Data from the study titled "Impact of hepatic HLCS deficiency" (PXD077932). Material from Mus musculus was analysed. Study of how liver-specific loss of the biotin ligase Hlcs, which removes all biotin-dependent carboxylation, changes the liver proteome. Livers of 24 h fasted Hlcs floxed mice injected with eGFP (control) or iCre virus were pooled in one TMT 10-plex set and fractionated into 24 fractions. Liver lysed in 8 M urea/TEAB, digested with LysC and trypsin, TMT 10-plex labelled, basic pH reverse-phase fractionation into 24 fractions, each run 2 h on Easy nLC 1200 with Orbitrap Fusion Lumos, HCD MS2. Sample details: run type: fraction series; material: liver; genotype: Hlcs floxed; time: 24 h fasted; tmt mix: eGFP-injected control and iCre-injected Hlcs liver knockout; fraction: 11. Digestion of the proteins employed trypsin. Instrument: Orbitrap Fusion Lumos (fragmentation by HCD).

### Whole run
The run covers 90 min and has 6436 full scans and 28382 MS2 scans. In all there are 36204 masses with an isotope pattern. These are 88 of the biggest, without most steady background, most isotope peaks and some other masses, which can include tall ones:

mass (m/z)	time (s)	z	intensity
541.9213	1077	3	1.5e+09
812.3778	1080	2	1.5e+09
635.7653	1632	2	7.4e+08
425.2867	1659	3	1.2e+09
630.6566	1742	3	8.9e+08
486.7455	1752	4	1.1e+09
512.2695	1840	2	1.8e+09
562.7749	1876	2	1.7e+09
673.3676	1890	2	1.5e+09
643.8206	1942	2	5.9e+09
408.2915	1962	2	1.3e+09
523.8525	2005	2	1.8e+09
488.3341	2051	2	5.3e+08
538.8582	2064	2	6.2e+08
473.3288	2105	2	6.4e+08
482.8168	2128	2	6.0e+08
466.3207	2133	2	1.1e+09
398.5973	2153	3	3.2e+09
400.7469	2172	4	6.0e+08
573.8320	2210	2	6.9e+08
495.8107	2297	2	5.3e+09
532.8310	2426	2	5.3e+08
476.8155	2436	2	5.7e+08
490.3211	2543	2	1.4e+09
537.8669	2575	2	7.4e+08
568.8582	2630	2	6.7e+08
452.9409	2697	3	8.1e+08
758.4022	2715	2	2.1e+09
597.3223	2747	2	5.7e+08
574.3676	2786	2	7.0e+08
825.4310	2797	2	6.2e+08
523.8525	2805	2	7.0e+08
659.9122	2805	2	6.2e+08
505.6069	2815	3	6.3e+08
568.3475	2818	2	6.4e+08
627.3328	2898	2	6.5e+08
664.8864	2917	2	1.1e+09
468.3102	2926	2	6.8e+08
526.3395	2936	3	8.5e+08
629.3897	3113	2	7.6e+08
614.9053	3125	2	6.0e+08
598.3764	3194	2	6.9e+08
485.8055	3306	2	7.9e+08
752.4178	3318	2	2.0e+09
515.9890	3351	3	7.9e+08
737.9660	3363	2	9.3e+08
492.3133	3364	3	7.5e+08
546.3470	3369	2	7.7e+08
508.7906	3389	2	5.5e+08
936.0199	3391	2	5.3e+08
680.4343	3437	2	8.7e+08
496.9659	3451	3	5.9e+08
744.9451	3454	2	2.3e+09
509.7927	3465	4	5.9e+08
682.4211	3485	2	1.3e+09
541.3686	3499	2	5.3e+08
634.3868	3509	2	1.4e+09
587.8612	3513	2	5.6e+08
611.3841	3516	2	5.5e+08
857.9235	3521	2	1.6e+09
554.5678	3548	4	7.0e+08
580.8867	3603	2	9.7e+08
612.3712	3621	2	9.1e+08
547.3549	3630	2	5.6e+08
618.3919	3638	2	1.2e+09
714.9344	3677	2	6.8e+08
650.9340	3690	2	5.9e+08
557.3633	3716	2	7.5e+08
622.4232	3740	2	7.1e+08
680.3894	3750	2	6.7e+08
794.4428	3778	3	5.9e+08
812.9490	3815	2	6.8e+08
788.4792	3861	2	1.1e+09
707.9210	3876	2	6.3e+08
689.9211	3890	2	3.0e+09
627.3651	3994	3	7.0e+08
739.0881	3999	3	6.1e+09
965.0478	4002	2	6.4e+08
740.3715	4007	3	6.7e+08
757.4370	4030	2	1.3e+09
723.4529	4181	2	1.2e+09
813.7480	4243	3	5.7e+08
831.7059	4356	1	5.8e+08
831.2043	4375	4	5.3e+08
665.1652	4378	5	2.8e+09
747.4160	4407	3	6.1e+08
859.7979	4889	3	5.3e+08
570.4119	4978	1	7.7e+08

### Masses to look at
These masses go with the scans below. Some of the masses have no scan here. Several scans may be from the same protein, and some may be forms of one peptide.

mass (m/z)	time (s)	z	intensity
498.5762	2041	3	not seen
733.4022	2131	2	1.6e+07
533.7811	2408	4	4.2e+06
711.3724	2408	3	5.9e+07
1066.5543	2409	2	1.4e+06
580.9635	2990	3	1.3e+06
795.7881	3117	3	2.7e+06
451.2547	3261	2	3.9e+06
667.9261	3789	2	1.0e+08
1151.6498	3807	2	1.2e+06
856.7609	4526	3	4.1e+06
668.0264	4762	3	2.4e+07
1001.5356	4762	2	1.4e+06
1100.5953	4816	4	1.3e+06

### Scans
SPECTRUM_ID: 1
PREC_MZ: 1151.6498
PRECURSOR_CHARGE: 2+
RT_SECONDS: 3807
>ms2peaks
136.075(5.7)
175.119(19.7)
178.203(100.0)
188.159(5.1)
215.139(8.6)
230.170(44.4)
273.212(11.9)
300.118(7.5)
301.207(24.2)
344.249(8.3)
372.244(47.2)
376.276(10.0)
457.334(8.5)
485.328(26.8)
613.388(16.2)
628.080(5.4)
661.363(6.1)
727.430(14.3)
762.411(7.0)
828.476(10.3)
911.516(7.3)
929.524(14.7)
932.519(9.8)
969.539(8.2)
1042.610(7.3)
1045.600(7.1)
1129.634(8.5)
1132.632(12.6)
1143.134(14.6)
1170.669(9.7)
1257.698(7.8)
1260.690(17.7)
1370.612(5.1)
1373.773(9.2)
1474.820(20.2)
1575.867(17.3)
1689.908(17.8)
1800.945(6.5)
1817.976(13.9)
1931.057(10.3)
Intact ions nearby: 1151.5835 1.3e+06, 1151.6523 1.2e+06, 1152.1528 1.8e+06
Interpreted peaks: [(175.119, "y(1)+ +R"), (661.363, "y(7)+"), (762.411, "y(8)+ +T"), (932.519, "y(10)+ +GL"), (1045.600, "y(11)+ +L"), (1132.632, "y(12)+ +S"), (1260.690, "y(13)+ +Q"), (1373.773, "y(14)+ +L"), (1474.820, "y(15)+ +T"), (1575.867, "y(16)+ +T"), (1689.908, "y(17)+ +N"), (1817.976, "y(18)+ +Q"), (1931.057, "y(19)+ +L"), (301.207, "b(1)+ +[+229.1629]-A"), (372.244, "b(2)+ +A"), (485.328, "b(3)+ +L"), (613.388, "b(4)+ +Q"), (727.430, "b(5)+ +N"), (828.476, "b(6)+ +T"), (929.524, "b(7)+ +T"), (1042.610, "b(8)+ +L"), (1170.669, "b(9)+ +Q"), (1257.698, "b(10)+ +S"), (1800.945, "y(18)-NH3+"), (911.516, "b(7)-H2O+"), (273.212, "a(1)+"), (344.249, "a(2)+"), (457.334, "a(3)+"), (1143.134, "prec-NH3++"), (215.139, "TL internal"), (230.170, "intact tag")]
Assignment: [+229.1629]-AALQNTTLQSLGLTGGSATIR
Estimated confidence: firm, 99%

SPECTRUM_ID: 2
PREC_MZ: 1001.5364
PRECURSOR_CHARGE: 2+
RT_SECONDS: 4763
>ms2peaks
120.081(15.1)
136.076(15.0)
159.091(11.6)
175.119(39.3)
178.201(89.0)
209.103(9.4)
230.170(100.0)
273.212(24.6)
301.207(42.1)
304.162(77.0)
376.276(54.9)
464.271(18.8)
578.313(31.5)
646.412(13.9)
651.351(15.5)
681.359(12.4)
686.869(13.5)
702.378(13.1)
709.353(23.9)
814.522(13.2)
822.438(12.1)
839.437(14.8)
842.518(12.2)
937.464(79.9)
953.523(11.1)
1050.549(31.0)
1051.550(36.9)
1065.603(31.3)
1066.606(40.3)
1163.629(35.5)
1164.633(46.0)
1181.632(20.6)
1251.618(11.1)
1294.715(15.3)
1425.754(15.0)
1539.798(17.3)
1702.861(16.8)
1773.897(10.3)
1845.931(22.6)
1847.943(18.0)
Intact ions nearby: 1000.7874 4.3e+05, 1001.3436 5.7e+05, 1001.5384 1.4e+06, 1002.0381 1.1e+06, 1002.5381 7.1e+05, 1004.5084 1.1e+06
Interpreted peaks: [(175.119, "y(1)+ +R"), (304.162, "y(2)+ +E"), (702.378, "y(6)+"), (839.437, "y(7)+ +H"), (1065.603, "y(9)+ +II"), (301.207, "b(1)+ +[+229.1629]-A"), (464.271, "b(2)+ +Y"), (578.313, "b(3)+ +N"), (709.353, "b(4)+ +M"), (822.438, "b(5)+ +L"), (937.464, "b(6)+ +D"), (1050.549, "b(7)+ +I"), (1163.629, "b(8)+ +I"), (273.212, "a(1)+"), (681.359, "a(4)+"), (209.103, "HA internal"), (136.076, "imm. Y"), (230.170, "intact tag"), (1051.550, "b(7)+ iso1"), (1066.606, "y(9)+ iso1"), (1164.633, "b(8)+ iso1")]
Assignment: [+229.1629]-AYNMLDIIHAVIDER
Estimated confidence: firm, 99%

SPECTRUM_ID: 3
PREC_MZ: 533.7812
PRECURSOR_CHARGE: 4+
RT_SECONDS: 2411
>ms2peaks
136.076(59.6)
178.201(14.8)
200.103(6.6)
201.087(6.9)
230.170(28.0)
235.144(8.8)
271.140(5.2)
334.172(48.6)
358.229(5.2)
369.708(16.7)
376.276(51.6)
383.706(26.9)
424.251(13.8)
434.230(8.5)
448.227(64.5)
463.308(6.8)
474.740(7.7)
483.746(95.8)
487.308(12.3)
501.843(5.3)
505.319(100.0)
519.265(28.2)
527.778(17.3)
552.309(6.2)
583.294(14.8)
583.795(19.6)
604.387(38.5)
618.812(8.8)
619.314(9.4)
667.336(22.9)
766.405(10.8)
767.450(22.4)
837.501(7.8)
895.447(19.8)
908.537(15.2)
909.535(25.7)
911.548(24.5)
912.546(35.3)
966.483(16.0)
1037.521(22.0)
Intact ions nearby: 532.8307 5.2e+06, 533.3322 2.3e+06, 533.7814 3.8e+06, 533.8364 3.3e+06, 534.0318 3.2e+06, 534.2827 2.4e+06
Interpreted peaks: [(376.276, "y(1)+ +K[+229.1629]"), (505.319, "y(2)+ +E"), (604.387, "y(3)+ +V"), (767.450, "y(4)+ +Y"), (424.251, "b(2)+ +[+229.1629]-GH"), (552.309, "b(3)+ +Q"), (667.336, "b(4)+ +D"), (334.172, "b(4)++"), (766.405, "b(5)+ +V"), (383.706, "b(5)++"), (895.447, "b(6)+ +E"), (448.227, "b(6)++"), (966.483, "b(7)+ +A"), (483.746, "b(7)++"), (1037.521, "b(8)+ +A"), (519.265, "b(8)++"), (583.294, "b(9)++ +Q"), (618.812, "b(10)++ +A"), (487.308, "y(2)-H2O+"), (474.740, "b(7)-H2O++"), (200.103, "AQ internal"), (201.087, "EA internal"), (271.140, "AAQ internal"), (136.076, "imm. Y"), (230.170, "intact tag"), (583.795, "b(9)++ iso1"), (619.314, "b(10)++ iso1")]
Assignment: [+229.1629]-GHQDVEAAQAEYVEK[+229.1629]
Estimated confidence: firm, 99%

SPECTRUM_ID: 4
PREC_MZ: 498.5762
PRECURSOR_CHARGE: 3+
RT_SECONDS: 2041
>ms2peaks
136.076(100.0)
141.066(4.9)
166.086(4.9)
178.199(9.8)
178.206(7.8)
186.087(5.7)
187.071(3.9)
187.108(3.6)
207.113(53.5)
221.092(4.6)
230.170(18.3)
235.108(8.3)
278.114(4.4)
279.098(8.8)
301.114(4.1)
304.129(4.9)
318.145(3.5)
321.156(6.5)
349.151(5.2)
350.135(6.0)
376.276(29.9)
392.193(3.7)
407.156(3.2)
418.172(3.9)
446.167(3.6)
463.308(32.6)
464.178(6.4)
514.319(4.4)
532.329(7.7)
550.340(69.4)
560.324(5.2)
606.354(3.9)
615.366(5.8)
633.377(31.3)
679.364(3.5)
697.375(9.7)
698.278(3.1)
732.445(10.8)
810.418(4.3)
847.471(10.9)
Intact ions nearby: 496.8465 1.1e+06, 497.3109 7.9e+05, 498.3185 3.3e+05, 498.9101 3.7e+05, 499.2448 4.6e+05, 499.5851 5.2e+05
Interpreted peaks: [(376.276, "y(1)+ +K[+229.1629]"), (463.308, "y(2)+ +S"), (550.340, "y(3)+ +S"), (697.375, "y(4)+ +M[+15.9949]"), (235.108, "b(2)+ +AY"), (349.151, "b(4)+ +GG"), (698.278, "b(7)+ +AYD"), (532.329, "y(3)-H2O+"), (633.377, "y(4)-CH4SO+"), (679.364, "y(4)-H2O+"), (732.445, "y(5)-CH4SO+"), (847.471, "y(6)-CH4SO+"), (207.113, "a(2)+"), (321.156, "a(4)+"), (186.087, "GGA internal"), (221.092, "YG internal"), (278.114, "YGG internal"), (279.098, "YD internal"), (350.135, "AYD internal"), (407.156, "GAYD internal"), (136.076, "imm. Y"), (230.170, "intact tag")]
Assignment: AYGGAYDVM[+15.9949]SSK[+229.1629]
Estimated confidence: firm, 99%

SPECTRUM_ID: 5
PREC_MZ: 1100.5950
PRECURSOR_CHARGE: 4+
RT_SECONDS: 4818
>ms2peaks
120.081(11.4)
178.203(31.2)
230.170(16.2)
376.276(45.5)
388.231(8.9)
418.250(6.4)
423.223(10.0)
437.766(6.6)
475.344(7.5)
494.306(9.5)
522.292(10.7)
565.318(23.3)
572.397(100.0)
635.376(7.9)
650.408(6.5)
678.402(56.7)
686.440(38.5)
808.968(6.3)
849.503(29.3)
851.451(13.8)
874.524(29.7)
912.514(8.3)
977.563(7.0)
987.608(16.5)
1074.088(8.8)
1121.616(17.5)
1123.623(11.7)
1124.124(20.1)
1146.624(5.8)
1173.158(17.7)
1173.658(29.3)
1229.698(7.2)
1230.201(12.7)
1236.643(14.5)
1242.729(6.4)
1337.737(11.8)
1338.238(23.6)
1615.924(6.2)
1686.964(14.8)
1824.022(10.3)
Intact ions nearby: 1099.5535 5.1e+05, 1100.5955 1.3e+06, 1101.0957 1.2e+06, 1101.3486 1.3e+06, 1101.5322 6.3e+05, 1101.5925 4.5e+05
Interpreted peaks: [(376.276, "y(1)+ +K[+229.1629]"), (475.344, "y(2)+ +V"), (572.397, "y(3)+ +P"), (686.440, "y(4)+ +N"), (849.503, "y(5)+ +Y"), (977.563, "y(6)+ +Q"), (1121.616, "y(8)+ +GS"), (1236.643, "y(9)+ +D"), (418.250, "b(2)+ +[+229.1629]-ST"), (565.318, "b(3)+ +F"), (678.402, "b(4)+ +L"), (874.524, "b(6)+ +PV"), (987.608, "b(7)+ +L"), (1615.924, "b(13)+"), (1686.964, "b(14)+ +A"), (1824.022, "b(15)+ +H"), (912.514, "b(15)++"), (1074.088, "b(18)++ +PPE"), (1123.623, "b(19)++ +V"), (1173.158, "b(20)++ +V"), (1229.698, "b(21)++ +L"), (1337.737, "b(23)++ +TD"), (1242.729, "b(10)-H2O+"), (650.408, "a(4)+"), (423.223, "PPEV internal"), (522.292, "PPEVV internal"), (635.376, "PPEVVL internal"), (120.081, "imm. F"), (230.170, "intact tag"), (1124.124, "b(19)++ iso1"), (1173.658, "b(20)++ iso1"), (1230.201, "b(21)++ iso1"), (1338.238, "b(23)++ iso1")]
Assignment: [+229.1629]-STFLPVLSSVQNLAHPPEVVLTDFQTLDGSQYNPVK[+229.1629]
Estimated confidence: firm, 99%

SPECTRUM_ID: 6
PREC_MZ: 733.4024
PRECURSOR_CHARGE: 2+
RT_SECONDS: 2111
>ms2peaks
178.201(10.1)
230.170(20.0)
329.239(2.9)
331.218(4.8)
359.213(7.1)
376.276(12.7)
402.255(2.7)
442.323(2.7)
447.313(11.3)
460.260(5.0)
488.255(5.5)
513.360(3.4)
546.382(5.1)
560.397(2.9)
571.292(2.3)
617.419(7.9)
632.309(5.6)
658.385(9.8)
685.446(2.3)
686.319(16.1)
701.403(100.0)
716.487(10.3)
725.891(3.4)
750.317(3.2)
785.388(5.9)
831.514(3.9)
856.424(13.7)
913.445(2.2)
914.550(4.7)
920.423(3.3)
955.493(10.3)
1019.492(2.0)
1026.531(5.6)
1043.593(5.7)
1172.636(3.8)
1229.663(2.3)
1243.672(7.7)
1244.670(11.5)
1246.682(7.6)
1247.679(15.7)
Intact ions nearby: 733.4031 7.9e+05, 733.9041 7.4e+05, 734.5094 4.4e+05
Interpreted peaks: [(376.276, "y(1)+ +K[+229.1629]"), (447.313, "y(2)+ +A"), (546.382, "y(3)+ +V"), (617.419, "y(4)+ +A"), (716.487, "y(5)+ +V"), (831.514, "y(6)+ +D"), (359.213, "b(1)+ +[+229.1629]-E"), (488.255, "b(2)+ +E"), (750.317, "b(4)+ +M[+15.9949]D"), (920.423, "b(6)+ +VA"), (1019.492, "b(7)+ +V"), (914.550, "y(7)-CH4SO+"), (1043.593, "y(8)-CH4SO+"), (571.292, "b(3)-CH4SO+"), (686.319, "b(4)-CH4SO+"), (785.388, "b(5)-CH4SO+"), (856.424, "b(6)-CH4SO+"), (955.493, "b(7)-CH4SO+"), (1026.531, "b(8)-CH4SO+"), (331.218, "a(1)+"), (460.260, "a(2)+"), (701.403, "prec-CH4SO++"), (230.170, "intact tag")]
Assignment: [+229.1629]-EEM[+15.9949]DVAVAK[+229.1629]
Estimated confidence: firm, 99%

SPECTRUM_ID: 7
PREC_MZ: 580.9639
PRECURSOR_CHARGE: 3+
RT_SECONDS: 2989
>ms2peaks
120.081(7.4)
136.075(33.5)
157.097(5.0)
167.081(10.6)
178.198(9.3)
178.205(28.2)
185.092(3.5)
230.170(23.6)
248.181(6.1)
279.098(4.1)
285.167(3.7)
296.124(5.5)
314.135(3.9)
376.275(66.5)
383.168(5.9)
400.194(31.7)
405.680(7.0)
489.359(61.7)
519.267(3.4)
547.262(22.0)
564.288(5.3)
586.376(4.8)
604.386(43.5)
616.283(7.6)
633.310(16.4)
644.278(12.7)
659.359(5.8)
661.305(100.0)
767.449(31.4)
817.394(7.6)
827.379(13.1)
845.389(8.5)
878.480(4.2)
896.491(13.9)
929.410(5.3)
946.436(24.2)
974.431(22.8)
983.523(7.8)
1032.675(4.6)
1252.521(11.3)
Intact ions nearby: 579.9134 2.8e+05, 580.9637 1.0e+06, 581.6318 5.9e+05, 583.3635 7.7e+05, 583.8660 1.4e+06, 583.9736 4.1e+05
Interpreted peaks: [(376.275, "y(1)+ +K[+229.1629]"), (489.359, "y(2)+ +L"), (604.386, "y(3)+ +D"), (767.449, "y(4)+ +Y"), (896.491, "y(5)+ +E"), (983.523, "y(6)+ +S"), (285.167, "b(2)+ +RQ"), (400.194, "b(3)+ +D"), (547.262, "b(4)+ +F"), (661.305, "b(5)+ +N"), (845.389, "b(7)+ +PS"), (974.431, "b(8)+ +E"), (1252.521, "b(10)+ +YD"), (586.376, "y(3)-H2O+"), (878.480, "y(5)-H2O+"), (383.168, "b(3)-NH3+"), (644.278, "b(5)-NH3+"), (827.379, "b(7)-H2O+"), (519.267, "a(4)+"), (633.310, "a(5)+"), (817.394, "a(7)+"), (946.436, "a(8)+"), (157.097, "PS-CO internal"), (167.081, "PS-H2O internal"), (185.092, "PS internal"), (279.098, "YD internal"), (296.124, "PSE-H2O internal"), (314.135, "PSE internal"), (120.081, "imm. F"), (136.075, "imm. Y"), (230.170, "intact tag")]
Assignment: RQDFNPSEYDLK[+229.1629]
Estimated confidence: firm, 99%

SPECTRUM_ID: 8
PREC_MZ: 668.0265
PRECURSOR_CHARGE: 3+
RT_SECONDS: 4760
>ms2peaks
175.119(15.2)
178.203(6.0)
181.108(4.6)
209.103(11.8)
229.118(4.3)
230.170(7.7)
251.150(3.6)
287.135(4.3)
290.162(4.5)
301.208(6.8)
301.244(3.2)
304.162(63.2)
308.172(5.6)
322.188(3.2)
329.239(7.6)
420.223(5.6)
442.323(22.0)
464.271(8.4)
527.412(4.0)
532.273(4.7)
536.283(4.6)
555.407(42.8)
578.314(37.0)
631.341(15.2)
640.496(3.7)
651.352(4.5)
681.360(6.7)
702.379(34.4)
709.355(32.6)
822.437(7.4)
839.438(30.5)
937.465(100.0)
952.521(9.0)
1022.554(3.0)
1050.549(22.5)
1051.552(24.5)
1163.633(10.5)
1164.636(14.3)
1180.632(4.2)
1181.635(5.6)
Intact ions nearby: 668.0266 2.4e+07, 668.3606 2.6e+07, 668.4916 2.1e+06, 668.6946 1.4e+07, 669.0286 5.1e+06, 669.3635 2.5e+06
The same neutral mass as scan 2, in a different charge state and at about the same time. Recurring here: scan 2's b(5)+, b(6)+, b(7)+, b(8)+, y(1)+, y(2)+, y(6)+ and y(7)+.
Interpreted peaks: [(175.119, "y(1)+ +R"), (304.162, "y(2)+ +E"), (532.273, "y(4)+ +ID"), (631.341, "y(5)+ +V"), (702.379, "y(6)+ +A"), (839.438, "y(7)+ +H"), (420.223, "y(7)++"), (952.521, "y(8)+ +I"), (1180.632, "y(10)+ +DI"), (301.208, "b(1)+ +[+229.1629]-A"), (464.271, "b(2)+ +Y"), (578.314, "b(3)+ +N"), (709.355, "b(4)+ +M"), (822.437, "b(5)+ +L"), (937.465, "b(6)+ +D"), (1050.549, "b(7)+ +I"), (1163.633, "b(8)+ +I"), (287.135, "y(2)-NH3+"), (681.360, "a(4)+"), (1022.554, "a(7)+"), (181.108, "HA-CO internal"), (209.103, "HA internal"), (229.118, "LD internal"), (251.150, "IH internal"), (308.172, "HAV internal"), (322.188, "IHA internal"), (230.170, "intact tag"), (1051.552, "b(7)+ iso1"), (1164.636, "b(8)+ iso1"), (1181.635, "y(10)+ iso1")]
Assignment: [+229.1629]-AYNMLDIIHAVIDER
Estimated confidence: firm, 99%

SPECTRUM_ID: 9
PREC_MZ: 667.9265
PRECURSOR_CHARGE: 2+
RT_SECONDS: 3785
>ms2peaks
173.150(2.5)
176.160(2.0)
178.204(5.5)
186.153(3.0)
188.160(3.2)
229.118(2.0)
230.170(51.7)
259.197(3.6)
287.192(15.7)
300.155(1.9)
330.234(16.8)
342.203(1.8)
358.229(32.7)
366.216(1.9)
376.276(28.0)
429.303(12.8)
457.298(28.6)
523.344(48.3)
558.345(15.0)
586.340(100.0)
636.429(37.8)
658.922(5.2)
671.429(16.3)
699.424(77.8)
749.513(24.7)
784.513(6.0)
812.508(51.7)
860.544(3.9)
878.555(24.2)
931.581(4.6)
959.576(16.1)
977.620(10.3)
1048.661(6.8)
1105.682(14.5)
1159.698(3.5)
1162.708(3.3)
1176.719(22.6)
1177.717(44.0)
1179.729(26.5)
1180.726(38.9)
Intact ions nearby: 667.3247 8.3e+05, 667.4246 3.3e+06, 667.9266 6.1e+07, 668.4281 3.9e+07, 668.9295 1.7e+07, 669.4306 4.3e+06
Interpreted peaks: [(376.276, "y(1)+ +K[+229.1629]"), (523.344, "y(2)+ +F"), (636.429, "y(3)+ +I"), (749.513, "y(4)+ +I"), (878.555, "y(5)+ +E"), (977.620, "y(6)+ +V"), (1048.661, "y(7)+ +A"), (287.192, "b(1)+ +[+229.1629]-G"), (358.229, "b(2)+ +A"), (457.298, "b(3)+ +V"), (586.340, "b(4)+ +E"), (699.424, "b(5)+ +I"), (812.508, "b(6)+ +I"), (959.576, "b(7)+ +F"), (860.544, "y(5)-H2O+"), (259.197, "a(1)+"), (330.234, "a(2)+"), (429.303, "a(3)+"), (558.345, "a(4)+"), (671.429, "a(5)+"), (784.513, "a(6)+"), (931.581, "a(7)+"), (658.922, "prec-H2O++"), (229.118, "VE internal"), (300.155, "AVE internal"), (342.203, "VEI internal"), (230.170, "intact tag")]
Assignment: [+229.1629]-GAVEIIFK[+229.1629]
Estimated confidence: firm, 99%

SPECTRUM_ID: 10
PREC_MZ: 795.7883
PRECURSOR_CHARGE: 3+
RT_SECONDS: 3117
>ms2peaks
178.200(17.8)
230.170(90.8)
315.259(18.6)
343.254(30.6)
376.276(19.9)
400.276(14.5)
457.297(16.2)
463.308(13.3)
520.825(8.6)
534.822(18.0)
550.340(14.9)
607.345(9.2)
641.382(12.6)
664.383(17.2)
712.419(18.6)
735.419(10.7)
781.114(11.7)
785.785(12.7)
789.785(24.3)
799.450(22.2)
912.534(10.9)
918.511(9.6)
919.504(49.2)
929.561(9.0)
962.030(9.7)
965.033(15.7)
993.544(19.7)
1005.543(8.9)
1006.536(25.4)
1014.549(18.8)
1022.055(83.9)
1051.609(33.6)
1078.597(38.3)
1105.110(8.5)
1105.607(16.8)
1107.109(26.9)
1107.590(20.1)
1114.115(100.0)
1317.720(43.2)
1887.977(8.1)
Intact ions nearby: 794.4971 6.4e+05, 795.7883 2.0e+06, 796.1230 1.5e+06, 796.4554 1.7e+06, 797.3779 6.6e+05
Interpreted peaks: [(376.276, "y(1)+ +K[+229.1629]"), (463.308, "y(2)+ +S"), (550.340, "y(3)+ +S"), (664.383, "y(4)+ +N"), (735.419, "y(5)+ +A"), (919.504, "y(7)+ +PS"), (1006.536, "y(8)+ +S"), (1107.590, "y(9)+ +T"), (1317.720, "y(11)+ +PL"), (965.033, "y(17)++"), (993.544, "y(18)++ +G"), (1022.055, "y(19)++ +G"), (343.254, "b(1)+ +[+229.1629]-L"), (400.276, "b(2)+ +G"), (457.297, "b(3)+ +G"), (641.382, "b(5)+ +PS"), (712.419, "b(6)+ +A"), (799.450, "b(7)+ +S"), (912.534, "b(8)+ +L"), (534.822, "b(9)++ +R"), (918.511, "b(17)++"), (962.030, "b(18)++ +S"), (1005.543, "b(19)++ +S"), (1051.609, "b(9)-NH3+"), (315.259, "a(1)+"), (789.785, "prec-H2O+++"), (230.170, "intact tag")]
Assignment: [+229.1629]-LGGPSASLRPLTSPSANSSK[+229.1629]
Estimated confidence: firm, 99%

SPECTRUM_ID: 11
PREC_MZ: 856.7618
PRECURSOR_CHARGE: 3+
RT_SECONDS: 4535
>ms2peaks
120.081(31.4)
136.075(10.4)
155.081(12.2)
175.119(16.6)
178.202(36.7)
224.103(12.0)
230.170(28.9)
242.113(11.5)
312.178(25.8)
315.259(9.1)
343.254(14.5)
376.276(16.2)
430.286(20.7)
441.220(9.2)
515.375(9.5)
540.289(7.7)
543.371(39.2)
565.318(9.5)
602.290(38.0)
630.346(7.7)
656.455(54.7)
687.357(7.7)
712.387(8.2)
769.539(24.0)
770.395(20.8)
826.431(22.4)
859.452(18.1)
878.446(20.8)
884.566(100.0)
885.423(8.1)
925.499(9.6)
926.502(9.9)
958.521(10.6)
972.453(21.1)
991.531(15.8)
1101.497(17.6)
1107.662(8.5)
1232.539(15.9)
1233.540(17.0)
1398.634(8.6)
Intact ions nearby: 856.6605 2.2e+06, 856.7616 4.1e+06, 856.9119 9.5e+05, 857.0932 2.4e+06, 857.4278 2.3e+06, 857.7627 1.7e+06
Interpreted peaks: [(175.119, "y(1)+ +R"), (312.178, "y(2)+ +H"), (441.220, "y(3)+ +E"), (540.289, "y(4)+ +V"), (687.357, "y(5)+ +F"), (343.254, "b(1)+ +[+229.1629]-I"), (430.286, "b(2)+ +S"), (543.371, "b(3)+ +L"), (656.455, "b(4)+ +L"), (769.539, "b(5)+ +L"), (884.566, "b(6)+ +D"), (1232.539, "y(10)-CH4SO+"), (1107.662, "b(9)-H2O+"), (315.259, "a(1)+"), (515.375, "a(3)+"), (155.081, "PG internal"), (224.103, "PGS-H2O internal"), (242.113, "PGS internal"), (120.081, "imm. F"), (230.170, "intact tag"), (1233.540, "y(10)-CH4SO+ iso1")]
Assignment: [+229.1629]-ISLLLDPGSFM[+15.9949]ESDMFVEHR
Estimated confidence: tentative, 60%
Also possible: [+229.1629]-ISLLLDPGSFMESDM[+15.9949]FVEHR, speculative, 35%

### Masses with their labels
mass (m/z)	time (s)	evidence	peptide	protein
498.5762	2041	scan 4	AYGGAYDVM[+15.9949]SSK[+229.1629]	Pccb
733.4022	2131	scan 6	[+229.1629]-EEM[+15.9949]DVAVAK[+229.1629]	Coasy
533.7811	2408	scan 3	[+229.1629]-GHQDVEAAQAEYVEK[+229.1629]	Pccb
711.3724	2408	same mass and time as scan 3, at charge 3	[+229.1629]-GHQDVEAAQAEYVEK[+229.1629]	Pccb
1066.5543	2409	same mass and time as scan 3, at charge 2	[+229.1629]-GHQDVEAAQAEYVEK[+229.1629]	Pccb
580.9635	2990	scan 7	RQDFNPSEYDLK[+229.1629]	Aspscr1
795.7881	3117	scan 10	[+229.1629]-LGGPSASLRPLTSPSANSSK[+229.1629]	Aspscr1
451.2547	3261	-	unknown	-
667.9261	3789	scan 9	[+229.1629]-GAVEIIFK[+229.1629]	Pccb
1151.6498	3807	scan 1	[+229.1629]-AALQNTTLQSLGLTGGSATIR	Aspscr1
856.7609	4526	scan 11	[+229.1629]-ISLLLDPGSFM[+15.9949]ESDMFVEHR (site uncertain)	Pccb
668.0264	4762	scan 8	[+229.1629]-AYNMLDIIHAVIDER	Pccb
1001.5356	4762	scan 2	[+229.1629]-AYNMLDIIHAVIDER	Pccb
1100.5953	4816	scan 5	[+229.1629]-STFLPVLSSVQNLAHPPEVVLTDFQTLDGSQYNPVK[+229.1629]	Coasy

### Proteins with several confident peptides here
- Scans 1, 7 and 10: 3 peptides of Tether containing UBX domain for GLUT4 (Aspscr1, Q8VBT9). These scans cover residues 42-53, 149-169 and 267-286 of its 550 residues.
- Scans 2, 3, 4, 8, 9 and 11: 5 peptides of Propionyl-CoA carboxylase beta chain, mitochondrial (Pccb, Q99MN9). These scans cover residues 72-91, 315-329, 436-447 and 469-491 of its 541 residues.
- Scans 5 and 6: 2 peptides of Bifunctional coenzyme A synthase (Coasy, Q9DBL7). These scans cover residues 94-129 and 453-461 of its 563 residues.